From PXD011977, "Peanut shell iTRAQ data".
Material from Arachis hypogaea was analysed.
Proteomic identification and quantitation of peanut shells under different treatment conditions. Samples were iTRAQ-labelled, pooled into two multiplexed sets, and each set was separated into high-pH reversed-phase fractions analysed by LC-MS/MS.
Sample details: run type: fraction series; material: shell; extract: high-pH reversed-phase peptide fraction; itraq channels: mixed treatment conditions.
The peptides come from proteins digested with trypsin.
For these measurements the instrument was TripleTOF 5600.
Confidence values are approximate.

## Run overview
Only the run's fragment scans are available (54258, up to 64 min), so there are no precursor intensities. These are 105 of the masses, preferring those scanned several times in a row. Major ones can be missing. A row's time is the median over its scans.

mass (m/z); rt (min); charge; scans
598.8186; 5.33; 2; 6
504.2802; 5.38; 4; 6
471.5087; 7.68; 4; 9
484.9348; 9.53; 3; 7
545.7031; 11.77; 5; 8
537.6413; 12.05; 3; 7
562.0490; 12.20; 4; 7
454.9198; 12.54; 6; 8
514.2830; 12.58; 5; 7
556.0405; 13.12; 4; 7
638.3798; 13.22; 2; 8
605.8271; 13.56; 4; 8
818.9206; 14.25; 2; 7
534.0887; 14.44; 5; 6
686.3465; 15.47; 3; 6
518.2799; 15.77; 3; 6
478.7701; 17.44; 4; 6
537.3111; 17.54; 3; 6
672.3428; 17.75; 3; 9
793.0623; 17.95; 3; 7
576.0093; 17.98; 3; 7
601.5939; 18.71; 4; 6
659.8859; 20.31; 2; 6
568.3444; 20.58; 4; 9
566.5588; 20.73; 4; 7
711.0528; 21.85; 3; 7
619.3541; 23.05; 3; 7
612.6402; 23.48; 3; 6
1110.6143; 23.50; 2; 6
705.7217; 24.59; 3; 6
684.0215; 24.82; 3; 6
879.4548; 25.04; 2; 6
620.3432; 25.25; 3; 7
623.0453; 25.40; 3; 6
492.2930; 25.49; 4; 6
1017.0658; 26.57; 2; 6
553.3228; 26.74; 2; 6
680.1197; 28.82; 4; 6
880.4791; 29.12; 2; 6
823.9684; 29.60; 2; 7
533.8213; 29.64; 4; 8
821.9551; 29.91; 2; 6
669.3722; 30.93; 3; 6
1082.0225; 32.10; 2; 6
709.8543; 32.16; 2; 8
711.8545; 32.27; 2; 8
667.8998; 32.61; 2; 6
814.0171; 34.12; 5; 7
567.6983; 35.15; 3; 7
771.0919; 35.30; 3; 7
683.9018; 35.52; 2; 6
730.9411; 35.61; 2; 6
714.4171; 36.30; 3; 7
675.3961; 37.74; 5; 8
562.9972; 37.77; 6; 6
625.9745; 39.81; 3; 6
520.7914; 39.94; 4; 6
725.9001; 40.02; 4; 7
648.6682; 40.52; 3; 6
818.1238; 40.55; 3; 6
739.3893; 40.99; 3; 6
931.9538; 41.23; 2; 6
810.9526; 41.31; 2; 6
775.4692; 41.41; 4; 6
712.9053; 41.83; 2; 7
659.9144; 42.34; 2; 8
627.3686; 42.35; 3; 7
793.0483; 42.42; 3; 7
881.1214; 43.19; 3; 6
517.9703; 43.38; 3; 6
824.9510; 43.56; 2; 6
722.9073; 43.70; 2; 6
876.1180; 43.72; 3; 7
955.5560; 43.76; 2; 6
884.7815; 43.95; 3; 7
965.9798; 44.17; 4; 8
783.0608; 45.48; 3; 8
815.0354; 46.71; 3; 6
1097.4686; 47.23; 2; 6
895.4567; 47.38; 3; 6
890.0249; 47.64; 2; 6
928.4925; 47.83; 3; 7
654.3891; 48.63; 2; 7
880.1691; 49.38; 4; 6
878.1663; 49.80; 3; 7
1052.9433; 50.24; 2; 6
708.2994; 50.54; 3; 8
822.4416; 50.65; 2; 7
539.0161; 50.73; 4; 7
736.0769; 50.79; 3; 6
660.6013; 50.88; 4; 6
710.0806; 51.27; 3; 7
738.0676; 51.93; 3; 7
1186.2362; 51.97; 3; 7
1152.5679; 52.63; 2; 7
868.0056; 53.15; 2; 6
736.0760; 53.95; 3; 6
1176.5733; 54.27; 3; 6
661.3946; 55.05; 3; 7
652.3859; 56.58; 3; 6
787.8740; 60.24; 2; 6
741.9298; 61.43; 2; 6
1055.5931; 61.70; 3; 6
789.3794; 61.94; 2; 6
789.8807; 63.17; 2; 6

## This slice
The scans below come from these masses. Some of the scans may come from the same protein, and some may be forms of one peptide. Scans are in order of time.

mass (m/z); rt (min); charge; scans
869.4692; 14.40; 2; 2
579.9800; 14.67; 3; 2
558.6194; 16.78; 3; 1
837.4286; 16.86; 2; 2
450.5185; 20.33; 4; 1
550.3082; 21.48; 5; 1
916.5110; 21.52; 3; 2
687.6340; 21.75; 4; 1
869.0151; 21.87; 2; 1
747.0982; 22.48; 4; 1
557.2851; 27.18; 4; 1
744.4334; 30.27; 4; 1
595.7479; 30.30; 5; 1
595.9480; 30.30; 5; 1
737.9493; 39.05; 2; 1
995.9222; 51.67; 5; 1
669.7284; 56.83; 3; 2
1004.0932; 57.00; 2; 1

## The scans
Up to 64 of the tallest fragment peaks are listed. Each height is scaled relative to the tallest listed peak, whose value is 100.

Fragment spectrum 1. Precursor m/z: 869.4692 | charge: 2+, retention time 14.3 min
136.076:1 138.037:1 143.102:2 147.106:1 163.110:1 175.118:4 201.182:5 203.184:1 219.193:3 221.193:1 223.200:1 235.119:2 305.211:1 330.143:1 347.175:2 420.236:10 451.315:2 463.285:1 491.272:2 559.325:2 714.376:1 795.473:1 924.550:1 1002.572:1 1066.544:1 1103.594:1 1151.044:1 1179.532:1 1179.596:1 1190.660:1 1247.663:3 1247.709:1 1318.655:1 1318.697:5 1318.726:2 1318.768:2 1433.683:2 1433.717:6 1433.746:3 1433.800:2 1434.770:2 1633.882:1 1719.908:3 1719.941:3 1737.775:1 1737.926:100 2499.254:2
Explained peaks: y1 (175.118); intact tag (305.211); y3-17 (330.143); b1 (420.236); a2 (463.285); b2 (491.272); y5 (559.325); y10 (1002.572); b9 (1066.544); y11 (1103.594); b10 (1179.596); y12 (1190.660); y13 (1247.663); y14 (1318.697); prec (1737.926)
Call: [iTRAQ8plex]-DAGSTASTAILVGDR
Assignment confidence: 99%

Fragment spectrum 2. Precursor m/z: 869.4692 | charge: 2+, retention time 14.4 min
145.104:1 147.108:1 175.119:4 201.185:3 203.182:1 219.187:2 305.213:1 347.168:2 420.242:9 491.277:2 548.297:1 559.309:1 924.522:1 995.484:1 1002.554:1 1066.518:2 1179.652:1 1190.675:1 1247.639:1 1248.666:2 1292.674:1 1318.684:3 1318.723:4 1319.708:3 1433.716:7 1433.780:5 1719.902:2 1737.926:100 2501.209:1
Same precursor as scan 1 and at about the same time. The peaks in common include that scan's b1, b2, y1, y10, y13 and y14.
Explained peaks: y1 (175.119); intact tag (305.213); y3 (347.168); b1 (420.242); b2 (491.277); b3 (548.297); y5 (559.309); b8 (995.484); y10 (1002.554); b9 (1066.518); y13 (1247.639); b11 (1292.674); y14 (1318.684); prec (1737.926)
Call: [iTRAQ8plex]-DAGSTASTAILVGDR
Assignment confidence: 99%

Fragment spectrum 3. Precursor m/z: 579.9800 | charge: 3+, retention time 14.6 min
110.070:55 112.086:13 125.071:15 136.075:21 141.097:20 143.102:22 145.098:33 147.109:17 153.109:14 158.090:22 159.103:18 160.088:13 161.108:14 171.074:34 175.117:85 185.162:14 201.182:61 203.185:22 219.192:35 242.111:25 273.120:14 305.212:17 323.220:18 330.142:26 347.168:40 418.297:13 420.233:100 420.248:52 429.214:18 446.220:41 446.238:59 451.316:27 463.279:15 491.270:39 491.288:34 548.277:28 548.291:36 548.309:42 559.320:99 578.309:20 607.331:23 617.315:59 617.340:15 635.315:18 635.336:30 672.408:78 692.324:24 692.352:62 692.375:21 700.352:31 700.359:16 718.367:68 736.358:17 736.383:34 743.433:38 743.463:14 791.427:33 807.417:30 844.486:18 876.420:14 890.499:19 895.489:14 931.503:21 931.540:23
The same neutral mass as scan 1, at another charge and at about the same time. Shared peaks include that scan's b1, b2, y1 and y5.
Explained peaks: imm R-17 (112.086); y1-17 (158.090); y1 (175.117); y2-17 (273.120); intact tag (305.212); y3-17 (330.142); y3 (347.168); b1 (420.233); y4-17 (429.214); y4 (446.238); a2 (463.279); b2 (491.270); b3 (548.291); y5 (559.320); a4 (607.331); b4-18 (617.315); b4 (635.336); y6 (672.408); b5-18 (718.367); b5 (736.383); y7 (743.433); b6 (807.417); y8 (844.486); b7-18 (876.420); y9 (931.503)
Call: [iTRAQ8plex]-DAGSTASTAILVGDR
Assignment confidence: 99%

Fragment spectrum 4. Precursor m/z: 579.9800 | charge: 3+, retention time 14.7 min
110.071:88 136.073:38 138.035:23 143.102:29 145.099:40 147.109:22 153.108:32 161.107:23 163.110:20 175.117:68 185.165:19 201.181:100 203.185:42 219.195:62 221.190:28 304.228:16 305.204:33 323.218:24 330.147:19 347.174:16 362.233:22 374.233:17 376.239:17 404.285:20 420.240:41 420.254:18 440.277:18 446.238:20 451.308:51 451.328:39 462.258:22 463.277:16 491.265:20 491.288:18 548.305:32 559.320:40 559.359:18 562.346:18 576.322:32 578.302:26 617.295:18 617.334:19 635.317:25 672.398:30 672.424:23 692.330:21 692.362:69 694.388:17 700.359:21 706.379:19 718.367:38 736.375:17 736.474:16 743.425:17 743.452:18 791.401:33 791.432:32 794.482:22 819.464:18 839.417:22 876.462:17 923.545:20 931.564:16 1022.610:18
Same precursor as scan 3 and at about the same time. Recurring here: scan 3's b1, b5, y1, y3, y4, y5 and y6.
Explained peaks: y1 (175.117); y3-17 (330.147); y3 (347.174); b1 (420.240); y4 (446.238); a2 (463.277); b3 (548.305); y5 (559.320); y6 (672.398); b5-18 (718.367); b5 (736.375); y7 (743.452)
Call: [iTRAQ8plex]-DAGSTASTAILVGDR
Assignment confidence: 99%

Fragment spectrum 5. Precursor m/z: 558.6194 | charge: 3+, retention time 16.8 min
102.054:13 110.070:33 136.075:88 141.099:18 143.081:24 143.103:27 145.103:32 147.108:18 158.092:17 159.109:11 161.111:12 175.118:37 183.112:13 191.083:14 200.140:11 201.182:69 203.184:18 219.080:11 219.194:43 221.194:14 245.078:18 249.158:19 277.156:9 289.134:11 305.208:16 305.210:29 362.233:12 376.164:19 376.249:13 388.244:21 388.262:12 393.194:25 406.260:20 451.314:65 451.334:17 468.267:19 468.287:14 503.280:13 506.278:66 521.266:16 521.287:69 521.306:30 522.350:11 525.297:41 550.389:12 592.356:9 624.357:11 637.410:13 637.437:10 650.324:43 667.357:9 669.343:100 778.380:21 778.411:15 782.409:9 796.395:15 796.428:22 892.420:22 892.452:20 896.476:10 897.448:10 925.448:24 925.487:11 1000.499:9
Explained peaks: imm E (102.054); imm Y (136.075); y1-17 (158.092); y1 (175.118); y2-17 (289.134); intact tag (305.210); y3-17 (376.164); y3 (393.194); b1 (406.260); b2-18 (503.280); y4 (506.278); b2 (521.287); b3 (650.324); y5 (669.343); b4 (778.380); y6 (782.409); b5 (892.420); y7 (896.476)
Call: [iTRAQ8plex]-TDEQNIYISMR
Assignment confidence: 99%

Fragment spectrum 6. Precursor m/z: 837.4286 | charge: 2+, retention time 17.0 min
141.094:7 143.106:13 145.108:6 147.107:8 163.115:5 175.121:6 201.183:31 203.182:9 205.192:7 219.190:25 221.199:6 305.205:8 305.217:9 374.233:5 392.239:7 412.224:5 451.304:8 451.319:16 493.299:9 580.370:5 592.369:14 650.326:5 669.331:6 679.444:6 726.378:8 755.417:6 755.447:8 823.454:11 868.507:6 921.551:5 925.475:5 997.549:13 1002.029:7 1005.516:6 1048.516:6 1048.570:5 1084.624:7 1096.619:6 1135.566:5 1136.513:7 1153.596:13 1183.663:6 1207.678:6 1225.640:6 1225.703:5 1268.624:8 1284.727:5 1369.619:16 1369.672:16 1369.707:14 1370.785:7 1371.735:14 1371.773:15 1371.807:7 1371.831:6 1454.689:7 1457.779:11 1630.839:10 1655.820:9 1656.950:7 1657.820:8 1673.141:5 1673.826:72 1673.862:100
The same neutral mass as scan 5, at another charge and at about the same time. Shared peaks include scan 5's b3, y1 and y5.
Explained peaks: y1 (175.121); a2 (493.299); b3 (650.326); y5 (669.331); b6 (1005.516); y9-18 (1135.566)
Call: [iTRAQ8plex]-TDEQNIYISMR
Assignment confidence: 65%
Runners-up: other 35%

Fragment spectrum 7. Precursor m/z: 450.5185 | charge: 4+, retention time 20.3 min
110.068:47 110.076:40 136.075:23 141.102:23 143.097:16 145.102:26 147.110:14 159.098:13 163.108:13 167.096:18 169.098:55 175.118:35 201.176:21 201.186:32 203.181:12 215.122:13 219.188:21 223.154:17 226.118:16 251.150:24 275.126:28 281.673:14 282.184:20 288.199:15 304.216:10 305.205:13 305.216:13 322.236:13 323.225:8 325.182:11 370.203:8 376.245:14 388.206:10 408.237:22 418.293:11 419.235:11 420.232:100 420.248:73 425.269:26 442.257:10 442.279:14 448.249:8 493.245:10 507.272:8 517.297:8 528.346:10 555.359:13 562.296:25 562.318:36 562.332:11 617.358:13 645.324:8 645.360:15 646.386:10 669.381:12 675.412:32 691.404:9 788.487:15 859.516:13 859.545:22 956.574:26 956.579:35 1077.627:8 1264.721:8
Explained peaks: y1 (175.118); y2 (288.199); int(IHH) (388.206); y3-17 (408.237); b1 (420.232); y3 (425.269); b2 (517.297); y4 (562.318); a3 (617.358); b3 (645.360); int(PALIHH) (669.381); y5 (675.412); y6 (788.487); y7 (859.516); y8 (956.579)
Call: [iTRAQ8plex]-DPQVVPALIHHLR
Assignment confidence: 99%

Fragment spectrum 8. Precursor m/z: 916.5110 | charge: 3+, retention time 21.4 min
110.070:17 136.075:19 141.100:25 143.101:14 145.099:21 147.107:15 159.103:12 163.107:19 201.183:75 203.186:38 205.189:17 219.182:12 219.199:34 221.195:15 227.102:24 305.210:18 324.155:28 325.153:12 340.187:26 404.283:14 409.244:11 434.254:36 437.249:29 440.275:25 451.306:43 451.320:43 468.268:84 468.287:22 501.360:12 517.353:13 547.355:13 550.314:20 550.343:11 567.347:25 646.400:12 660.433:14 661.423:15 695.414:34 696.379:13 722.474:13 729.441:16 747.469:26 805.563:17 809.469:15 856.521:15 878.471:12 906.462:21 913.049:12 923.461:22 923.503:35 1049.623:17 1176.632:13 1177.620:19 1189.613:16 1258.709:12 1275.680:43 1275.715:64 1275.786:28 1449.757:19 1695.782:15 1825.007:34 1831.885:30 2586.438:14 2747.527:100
Explained peaks: imm Y (136.075); int(PPE) (324.155); int(PEL) (340.187); a1 (440.275); y1 (451.320); b1 (468.268); b2 (567.347); b3 (695.414); y4 (805.563); b5-17 (906.462); b5 (923.503); y6 (1049.623); y8-17 (1258.709); y8 (1275.715); y13 (1825.007); prec (2747.527)
Call: [iTRAQ8plex]-YVQNNPPELIPEEDRVVK[iTRAQ8plex]
Assignment confidence: 90%

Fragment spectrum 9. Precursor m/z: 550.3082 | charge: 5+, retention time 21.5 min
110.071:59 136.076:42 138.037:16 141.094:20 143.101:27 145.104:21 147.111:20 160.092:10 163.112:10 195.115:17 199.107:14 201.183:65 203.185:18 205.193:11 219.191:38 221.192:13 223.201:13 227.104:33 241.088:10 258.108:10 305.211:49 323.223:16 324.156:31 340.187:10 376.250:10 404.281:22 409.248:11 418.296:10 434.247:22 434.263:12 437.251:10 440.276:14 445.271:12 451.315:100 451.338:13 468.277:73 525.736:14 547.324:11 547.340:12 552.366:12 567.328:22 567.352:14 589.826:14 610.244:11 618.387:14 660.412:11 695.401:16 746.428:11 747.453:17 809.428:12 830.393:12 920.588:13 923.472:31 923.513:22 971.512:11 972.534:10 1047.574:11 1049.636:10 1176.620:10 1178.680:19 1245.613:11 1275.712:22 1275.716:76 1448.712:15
Same neutral mass as scan 8, at another charge and at about the same time. The peaks in common include scan 8's b1, b2, b3, y1, y6 and y8.
Explained peaks: imm Y (136.076); intact tag (305.211); int(PPE) (324.156); int(PEL) (340.187); a1 (440.276); y1 (451.315); b1 (468.277); b2 (567.352); b3 (695.401); y5 (920.588); b5 (923.472); y6 (1049.636); y7 (1178.680); y8 (1275.716)
Call: [iTRAQ8plex]-YVQNNPPELIPEEDRVVK[iTRAQ8plex]
Assignment confidence: 99%

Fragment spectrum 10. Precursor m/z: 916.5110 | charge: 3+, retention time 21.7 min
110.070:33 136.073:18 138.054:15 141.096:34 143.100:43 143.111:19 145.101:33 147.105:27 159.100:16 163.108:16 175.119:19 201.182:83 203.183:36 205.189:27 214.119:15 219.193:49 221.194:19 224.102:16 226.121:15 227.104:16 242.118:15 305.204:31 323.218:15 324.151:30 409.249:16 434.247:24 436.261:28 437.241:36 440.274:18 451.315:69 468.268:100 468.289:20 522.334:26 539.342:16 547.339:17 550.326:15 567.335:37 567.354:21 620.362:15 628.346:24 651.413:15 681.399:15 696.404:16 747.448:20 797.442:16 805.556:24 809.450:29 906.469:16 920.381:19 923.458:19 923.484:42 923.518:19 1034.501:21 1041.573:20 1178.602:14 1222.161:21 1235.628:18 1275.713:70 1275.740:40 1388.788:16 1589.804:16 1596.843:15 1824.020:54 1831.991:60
The same precursor as scan 8 and at about the same time. Recurring here: scan 8's b1, b2, b5, y1, y4 and y8.
Explained peaks: imm Y (136.073); int(PPE) (324.151); a1 (440.274); y1 (451.315); b1 (468.268); a2 (539.342); b2 (567.335); y4 (805.556); b4 (809.450); b5-17 (906.469); b5 (923.484); y8 (1275.713); y9 (1388.788)
Call: [iTRAQ8plex]-YVQNNPPELIPEEDRVVK[iTRAQ8plex]
Assignment confidence: 90%

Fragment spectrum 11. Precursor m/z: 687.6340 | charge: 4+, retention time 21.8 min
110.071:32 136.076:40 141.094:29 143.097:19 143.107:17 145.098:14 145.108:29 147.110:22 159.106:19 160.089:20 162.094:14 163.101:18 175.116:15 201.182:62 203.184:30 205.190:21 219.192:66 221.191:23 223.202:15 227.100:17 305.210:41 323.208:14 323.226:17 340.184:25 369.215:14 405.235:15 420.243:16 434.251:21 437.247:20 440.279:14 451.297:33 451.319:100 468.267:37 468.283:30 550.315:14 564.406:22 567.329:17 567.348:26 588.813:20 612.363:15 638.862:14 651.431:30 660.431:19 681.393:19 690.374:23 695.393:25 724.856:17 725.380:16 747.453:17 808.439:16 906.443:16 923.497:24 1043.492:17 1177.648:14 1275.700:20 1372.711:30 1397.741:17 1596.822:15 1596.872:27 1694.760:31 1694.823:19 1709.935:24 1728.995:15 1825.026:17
Same neutral mass as scan 9, at another charge and at about the same time. Shared peaks include scan 9's b1, b2, b3, y1 and y8.
Explained peaks: imm Y (136.076); a1 (440.279); y1 (451.319); b1 (468.283); b2 (567.348); b3 (695.393); b5 (923.497); y8 (1275.700); y13 (1825.026)
Call: [iTRAQ8plex]-YVQNNPPELIPEEDRVVK[iTRAQ8plex]
Assignment confidence: 90%

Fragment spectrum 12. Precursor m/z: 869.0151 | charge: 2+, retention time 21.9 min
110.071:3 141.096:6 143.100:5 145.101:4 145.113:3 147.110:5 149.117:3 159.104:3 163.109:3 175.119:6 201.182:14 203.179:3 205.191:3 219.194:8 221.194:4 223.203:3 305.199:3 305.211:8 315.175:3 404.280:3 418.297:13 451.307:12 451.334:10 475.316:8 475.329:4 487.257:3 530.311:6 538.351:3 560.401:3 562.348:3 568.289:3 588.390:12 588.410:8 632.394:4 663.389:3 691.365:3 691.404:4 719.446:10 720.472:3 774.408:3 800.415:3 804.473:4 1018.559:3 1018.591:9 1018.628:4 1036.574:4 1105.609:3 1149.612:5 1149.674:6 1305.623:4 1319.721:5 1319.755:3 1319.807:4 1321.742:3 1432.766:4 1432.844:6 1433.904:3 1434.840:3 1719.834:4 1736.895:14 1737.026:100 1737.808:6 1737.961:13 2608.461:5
Explained peaks: imm H (110.071); intact tag (305.211); b1 (418.297); b2 (475.316); a3 (560.401); b3 (588.410); b4 (719.446); b7-18 (1018.559); y6 (1018.591); b7 (1036.574); b8 (1149.674); y9 (1319.755)
Call: [iTRAQ8plex]-IGIMPGYIHK[iTRAQ8plex]
Assignment confidence: 70%
Runners-up: other 30%

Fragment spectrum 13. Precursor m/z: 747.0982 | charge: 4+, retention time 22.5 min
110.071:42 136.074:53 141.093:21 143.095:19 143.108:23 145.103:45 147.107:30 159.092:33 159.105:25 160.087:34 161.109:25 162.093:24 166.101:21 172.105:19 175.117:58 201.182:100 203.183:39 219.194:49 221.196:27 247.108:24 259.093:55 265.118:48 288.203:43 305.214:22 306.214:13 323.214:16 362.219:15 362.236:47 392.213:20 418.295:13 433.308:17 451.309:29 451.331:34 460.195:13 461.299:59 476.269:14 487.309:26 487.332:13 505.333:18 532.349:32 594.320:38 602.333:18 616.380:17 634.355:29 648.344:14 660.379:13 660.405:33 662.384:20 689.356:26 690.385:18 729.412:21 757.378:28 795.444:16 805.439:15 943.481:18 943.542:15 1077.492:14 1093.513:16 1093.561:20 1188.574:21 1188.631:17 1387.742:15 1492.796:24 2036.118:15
Explained peaks: y1 (175.117); intact tag (305.214); b1 (362.236); a2 (433.308); b2 (461.299); b3 (532.349); y5 (602.333); b4 (660.405); y6 (689.356); y9 (1077.492); b8 (1093.513)
Call: [iTRAQ8plex]-GVAQC[Carbamidomethyl]TGDLSPTEC[Carbamidomethyl]QDC[Carbamidomethyl]LSDAIQR
Assignment confidence: 90%

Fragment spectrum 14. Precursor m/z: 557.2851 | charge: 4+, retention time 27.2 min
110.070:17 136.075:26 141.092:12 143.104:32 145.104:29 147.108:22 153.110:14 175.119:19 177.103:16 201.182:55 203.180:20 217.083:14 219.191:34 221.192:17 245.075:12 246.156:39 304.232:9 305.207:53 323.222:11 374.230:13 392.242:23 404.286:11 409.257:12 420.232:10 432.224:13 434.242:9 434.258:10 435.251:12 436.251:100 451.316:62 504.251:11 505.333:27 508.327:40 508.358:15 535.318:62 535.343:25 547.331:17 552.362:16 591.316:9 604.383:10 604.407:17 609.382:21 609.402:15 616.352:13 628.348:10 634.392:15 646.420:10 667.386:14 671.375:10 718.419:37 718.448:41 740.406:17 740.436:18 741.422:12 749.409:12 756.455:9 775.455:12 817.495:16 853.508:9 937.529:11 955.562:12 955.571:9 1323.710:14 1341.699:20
Explained peaks: y2-17(2+) (246.156); b1 (436.251); y1 (451.316); b2 (535.318); y3 (609.382); b3 (634.392); b4 (749.409); y4 (756.455)
Call: [iTRAQ8plex]-MVVDEDSEGFGFTGK[iTRAQ8plex]
Assignment confidence: 95%

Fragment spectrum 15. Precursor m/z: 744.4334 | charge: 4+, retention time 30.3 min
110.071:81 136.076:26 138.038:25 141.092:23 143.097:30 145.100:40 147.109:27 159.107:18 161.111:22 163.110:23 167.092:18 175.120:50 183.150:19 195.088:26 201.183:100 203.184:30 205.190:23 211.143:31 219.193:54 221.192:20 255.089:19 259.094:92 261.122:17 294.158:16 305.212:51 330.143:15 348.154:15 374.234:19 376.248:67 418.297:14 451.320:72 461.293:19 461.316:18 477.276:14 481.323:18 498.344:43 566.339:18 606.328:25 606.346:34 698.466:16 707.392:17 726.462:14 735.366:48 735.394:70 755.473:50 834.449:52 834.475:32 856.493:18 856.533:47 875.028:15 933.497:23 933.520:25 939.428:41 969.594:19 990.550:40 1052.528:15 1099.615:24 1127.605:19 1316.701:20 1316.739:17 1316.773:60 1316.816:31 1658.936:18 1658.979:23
Explained peaks: imm H (110.071); imm Y (136.076); y1 (175.120); int(VGH) (294.158); b1 (376.248); y4-17 (481.323); y4 (498.344); b3 (606.346); y6 (698.466); a4 (707.392); int(GHVK[iTRAQ8plex]) (726.462); b4 (735.394); y7 (755.473); b5 (834.449); y8 (856.533); y13(2+) (875.028); b6 (933.520); y9 (969.594); b7 (990.550); a8 (1099.615); b8 (1127.605); y12 (1316.773); b10 (1658.979)
Call: [iTRAQ8plex]-ATEEVVGHVK[iTRAQ8plex]PYSITGSLPLIR
Assignment confidence: 99%

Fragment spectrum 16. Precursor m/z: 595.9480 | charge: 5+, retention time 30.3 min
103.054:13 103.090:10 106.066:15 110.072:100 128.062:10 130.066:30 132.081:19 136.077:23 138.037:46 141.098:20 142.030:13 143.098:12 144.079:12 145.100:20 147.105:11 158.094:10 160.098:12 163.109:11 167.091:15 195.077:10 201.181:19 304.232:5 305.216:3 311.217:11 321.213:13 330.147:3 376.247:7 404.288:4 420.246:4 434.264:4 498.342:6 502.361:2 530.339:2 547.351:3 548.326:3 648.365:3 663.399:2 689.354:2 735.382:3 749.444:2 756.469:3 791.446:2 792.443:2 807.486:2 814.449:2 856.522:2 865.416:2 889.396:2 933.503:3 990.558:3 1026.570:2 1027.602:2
Explained peaks: imm H (110.072); imm Y (136.077); y1-17 (158.094); b1 (376.247); y8-17(2+) (420.246); y4 (498.342); b4 (735.382); y8 (856.522); b6 (933.503); b7 (990.558)
Call: [iTRAQ8plex]-ATEEVVGHVK[iTRAQ8plex]PYSITGSLPLIR picked at isotope +1
Assignment confidence: 40%
Runners-up: other 60%

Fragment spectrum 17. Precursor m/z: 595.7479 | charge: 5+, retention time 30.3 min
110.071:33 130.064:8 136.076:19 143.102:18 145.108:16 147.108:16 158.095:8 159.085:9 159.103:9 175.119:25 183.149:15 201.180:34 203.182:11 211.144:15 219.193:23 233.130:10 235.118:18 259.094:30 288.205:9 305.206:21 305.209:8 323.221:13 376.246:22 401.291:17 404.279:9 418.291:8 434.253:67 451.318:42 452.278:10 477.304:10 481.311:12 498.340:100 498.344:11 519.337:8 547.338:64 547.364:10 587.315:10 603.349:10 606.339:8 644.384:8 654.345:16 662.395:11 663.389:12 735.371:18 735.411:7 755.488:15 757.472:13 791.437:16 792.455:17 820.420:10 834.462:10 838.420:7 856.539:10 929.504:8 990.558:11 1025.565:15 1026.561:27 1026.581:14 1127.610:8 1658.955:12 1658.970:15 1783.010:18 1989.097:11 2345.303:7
Same neutral mass as scan 15, in a different charge state and at about the same time. The peaks in common include that scan's b5, b7, b8, b10, y1, y4, y7 and y8.
Explained peaks: imm H (110.071); imm Y (136.076); y1-17 (158.095); y1 (175.119); y2 (288.205); b1 (376.246); y3 (401.291); b2 (477.304); y4-17 (481.311); y4 (498.340); b3 (606.339); y15(3+) (662.395); b4 (735.371); y7 (755.488); b5 (834.462); y8 (856.539); b7 (990.558); b8 (1127.610); b10 (1658.970); b13-17 (1989.097)
Call: [iTRAQ8plex]-ATEEVVGHVK[iTRAQ8plex]PYSITGSLPLIR
Assignment confidence: 99%

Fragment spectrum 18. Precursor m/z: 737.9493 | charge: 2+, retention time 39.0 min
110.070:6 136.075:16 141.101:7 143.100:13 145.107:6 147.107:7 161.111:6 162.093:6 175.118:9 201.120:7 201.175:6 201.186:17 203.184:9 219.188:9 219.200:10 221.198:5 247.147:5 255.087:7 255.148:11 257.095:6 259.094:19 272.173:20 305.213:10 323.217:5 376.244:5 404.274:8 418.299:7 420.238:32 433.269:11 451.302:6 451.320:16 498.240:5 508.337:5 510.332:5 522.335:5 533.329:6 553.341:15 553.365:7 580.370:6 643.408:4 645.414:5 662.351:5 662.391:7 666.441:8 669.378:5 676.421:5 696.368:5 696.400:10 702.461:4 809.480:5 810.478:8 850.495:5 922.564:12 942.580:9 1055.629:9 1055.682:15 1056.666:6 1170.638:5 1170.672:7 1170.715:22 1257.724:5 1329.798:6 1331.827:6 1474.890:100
Explained peaks: imm Y (136.075); y1 (175.118); y2-17 (255.148); y2 (272.173); intact tag (305.213); b1 (420.238); b2 (533.329); y5 (553.341); y6 (666.441); b3 (696.400); b4 (809.480); b5 (922.564); y8 (942.580); y9 (1055.682)
Call: [iTRAQ8plex]-DLYLLPALPR
Assignment confidence: 99%

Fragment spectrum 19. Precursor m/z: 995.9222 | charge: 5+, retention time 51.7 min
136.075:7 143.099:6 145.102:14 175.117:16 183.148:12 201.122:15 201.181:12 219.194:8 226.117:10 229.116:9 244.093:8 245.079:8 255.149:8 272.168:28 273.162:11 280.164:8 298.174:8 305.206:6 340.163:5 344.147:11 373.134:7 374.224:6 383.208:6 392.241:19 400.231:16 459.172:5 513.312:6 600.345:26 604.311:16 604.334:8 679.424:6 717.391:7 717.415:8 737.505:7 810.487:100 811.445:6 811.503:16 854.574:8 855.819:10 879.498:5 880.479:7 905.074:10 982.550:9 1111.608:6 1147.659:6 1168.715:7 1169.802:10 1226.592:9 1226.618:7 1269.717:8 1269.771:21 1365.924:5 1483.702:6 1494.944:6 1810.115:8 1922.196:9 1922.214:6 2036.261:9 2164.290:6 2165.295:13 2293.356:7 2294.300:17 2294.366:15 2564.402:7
Explained peaks: y1 (175.117); int(IS) (201.122); int(QP) (226.117); int(VE) (229.116); int(NE) (244.093); y2-17 (255.149); y2 (272.168); int(PIS-18) (280.164); int(PIS) (298.174); int(VED) (344.147); int(NEE) (373.134); y3-17 (383.208); y3 (400.231); int(DLDD) (459.172); y4 (513.312); y5 (600.345); b10(3+) (679.424); b1 (737.505); y7 (810.487); b15(3+) (855.819); b16(3+) (879.498); b8(2+) (905.074); y9 (982.550); b12(2+) (1147.659); b2 (1169.802); y11 (1226.592); b4 (1365.924); y13 (1483.702); b9 (1922.214); b10 (2036.261); b11 (2165.295); b12 (2294.366)
Call: [iTRAQ8plex]-K[iTRAQ8plex]K[iTRAQ8plex]PVEISNLNEEVGDAVEDLDDVAEQDEGDPISLQPR
Assignment confidence: 99%

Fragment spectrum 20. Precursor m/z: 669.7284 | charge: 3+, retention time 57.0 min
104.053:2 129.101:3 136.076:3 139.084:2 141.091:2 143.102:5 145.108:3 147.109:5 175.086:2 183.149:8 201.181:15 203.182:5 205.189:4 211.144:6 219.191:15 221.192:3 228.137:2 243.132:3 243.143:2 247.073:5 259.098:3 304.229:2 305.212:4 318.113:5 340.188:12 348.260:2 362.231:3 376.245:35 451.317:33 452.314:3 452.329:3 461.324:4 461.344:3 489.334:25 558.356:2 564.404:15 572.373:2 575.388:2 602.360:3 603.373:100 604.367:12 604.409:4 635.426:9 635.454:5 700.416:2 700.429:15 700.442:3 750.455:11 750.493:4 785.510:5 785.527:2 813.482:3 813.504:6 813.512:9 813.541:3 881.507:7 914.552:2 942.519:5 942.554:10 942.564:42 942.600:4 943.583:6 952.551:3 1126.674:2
Explained peaks: imm M (104.053); int(PL-28) (183.149); int(PL) (211.144); int(LE) (243.132); int(MD) (247.073); intact tag (305.212); int(AMD) (318.113); int(PLE) (340.188); b1 (376.245); y1 (451.317); a2 (461.344); b2 (489.334); y2 (564.404); a3 (575.388); b3 (603.373); b4 (700.429); y4 (750.455); b5 (813.512); y5 (881.507); b6 (942.554); y6 (952.551); b8 (1126.674)
Call: [iTRAQ8plex]-AINPLELAMDALK[iTRAQ8plex]
Assignment confidence: 99%

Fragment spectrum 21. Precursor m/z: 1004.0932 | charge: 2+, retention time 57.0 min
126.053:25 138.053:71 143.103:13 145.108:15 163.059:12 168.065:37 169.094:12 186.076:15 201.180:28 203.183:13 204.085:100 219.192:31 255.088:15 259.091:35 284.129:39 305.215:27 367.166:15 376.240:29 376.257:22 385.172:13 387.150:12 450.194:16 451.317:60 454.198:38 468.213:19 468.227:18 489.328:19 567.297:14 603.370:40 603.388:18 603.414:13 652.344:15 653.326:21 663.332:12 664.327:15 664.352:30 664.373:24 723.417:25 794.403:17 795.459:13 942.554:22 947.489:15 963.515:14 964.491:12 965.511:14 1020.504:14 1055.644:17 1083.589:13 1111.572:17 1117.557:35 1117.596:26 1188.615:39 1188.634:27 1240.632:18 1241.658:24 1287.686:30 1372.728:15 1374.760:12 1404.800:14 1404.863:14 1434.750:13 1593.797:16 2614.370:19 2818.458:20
The same neutral mass as scan 20, at another charge and at about the same time. Shared peaks include scan 20's b2, b3, b6 and y1.
Explained peaks: b1 (376.257); y1 (451.317); b2 (489.328); b3 (603.370); b6 (942.554); b7 (1055.644); b10 (1372.728); y10 (1404.800)
Call: [iTRAQ8plex]-AINPLELAMDALK[iTRAQ8plex]
Assignment confidence: 90%

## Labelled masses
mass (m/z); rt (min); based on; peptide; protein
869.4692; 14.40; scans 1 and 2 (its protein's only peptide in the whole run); [iTRAQ8plex]-DAGSTASTAILVGDR; protein-serine/threonine phosphatase (A0A444X637) (rests on one peptide)
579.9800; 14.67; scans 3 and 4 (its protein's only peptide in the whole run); [iTRAQ8plex]-DAGSTASTAILVGDR; protein-serine/threonine phosphatase (A0A444X637) (rests on one peptide)
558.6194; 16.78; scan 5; [iTRAQ8plex]-TDEQNIYISMR; Rieske domain-containing protein (A0A444Z865)
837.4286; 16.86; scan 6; [iTRAQ8plex]-TDEQNIYISMR (uncertain); Rieske domain-containing protein (A0A444Z865), if the peptide is right
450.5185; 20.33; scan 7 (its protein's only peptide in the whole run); [iTRAQ8plex]-DPQVVPALIHHLR; Importin N-terminal domain-containing protein (A0A444WZK5) (rests on one peptide)
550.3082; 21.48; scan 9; [iTRAQ8plex]-YVQNNPPELIPEEDRVVK[iTRAQ8plex]; Acetylornithine deacetylase (A0A444ZAW8)
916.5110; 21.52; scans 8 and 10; [iTRAQ8plex]-YVQNNPPELIPEEDRVVK[iTRAQ8plex]; Acetylornithine deacetylase (A0A444ZAW8)
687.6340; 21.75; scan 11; [iTRAQ8plex]-YVQNNPPELIPEEDRVVK[iTRAQ8plex]; Acetylornithine deacetylase (A0A444ZAW8)
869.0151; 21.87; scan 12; [iTRAQ8plex]-IGIMPGYIHK[iTRAQ8plex] (uncertain); Succinate--CoA ligase [ADP-forming] subunit alpha, mitochondrial (A0A444YYS4), if the peptide is right
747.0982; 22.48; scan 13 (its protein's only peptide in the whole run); [iTRAQ8plex]-GVAQC[Carbamidomethyl]TGDLSPTEC[Carbamidomethyl]QDC[Carbamidomethyl]LSDAIQR; Gnk2-homologous domain-containing protein (A0A444ZUA9) (rests on one peptide)
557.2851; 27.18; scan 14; [iTRAQ8plex]-MVVDEDSEGFGFTGK[iTRAQ8plex]; Rieske domain-containing protein (A0A444Z865)
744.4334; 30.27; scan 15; [iTRAQ8plex]-ATEEVVGHVK[iTRAQ8plex]PYSITGSLPLIR; Acetylornithine deacetylase (A0A444ZAW8)
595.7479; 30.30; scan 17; [iTRAQ8plex]-ATEEVVGHVK[iTRAQ8plex]PYSITGSLPLIR; Acetylornithine deacetylase (A0A444ZAW8)
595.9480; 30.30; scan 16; [iTRAQ8plex]-ATEEVVGHVK[iTRAQ8plex]PYSITGSLPLIR picked at isotope +1 (only a guess); Acetylornithine deacetylase (A0A444ZAW8), if the peptide is right
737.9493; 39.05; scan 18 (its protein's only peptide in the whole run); [iTRAQ8plex]-DLYLLPALPR; Alpha-L-fucosidase (A0A6B9VDQ0) (rests on one peptide)
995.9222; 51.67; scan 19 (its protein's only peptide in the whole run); [iTRAQ8plex]-K[iTRAQ8plex]K[iTRAQ8plex]PVEISNLNEEVGDAVEDLDDVAEQDEGDPISLQPR; Eukaryotic translation initiation factor 2 subunit beta (A0A445AMK2) (rests on one peptide)
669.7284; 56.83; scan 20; [iTRAQ8plex]-AINPLELAMDALK[iTRAQ8plex]; Acetylornithine deacetylase (A0A444ZAW8)
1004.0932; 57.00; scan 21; [iTRAQ8plex]-AINPLELAMDALK[iTRAQ8plex]; Acetylornithine deacetylase (A0A444ZAW8)

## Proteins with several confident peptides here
- Scans 5 and 14: 2 peptides of Rieske domain-containing protein (Ahy_B05g078821, A0A444Z865). These scans cover residues 219-229 and 262-276 of its 321 residues. Scan 6 may belong here too.
- Scans 8, 9, 10, 11, 15, 17, 20 and 21: 3 peptides of Acetylornithine deacetylase (Ahy_B05g079769, A0A444ZAW8). These scans cover residues 29-46, 227-239 and 366-387 of its 436 residues. Scan 16 may belong here too.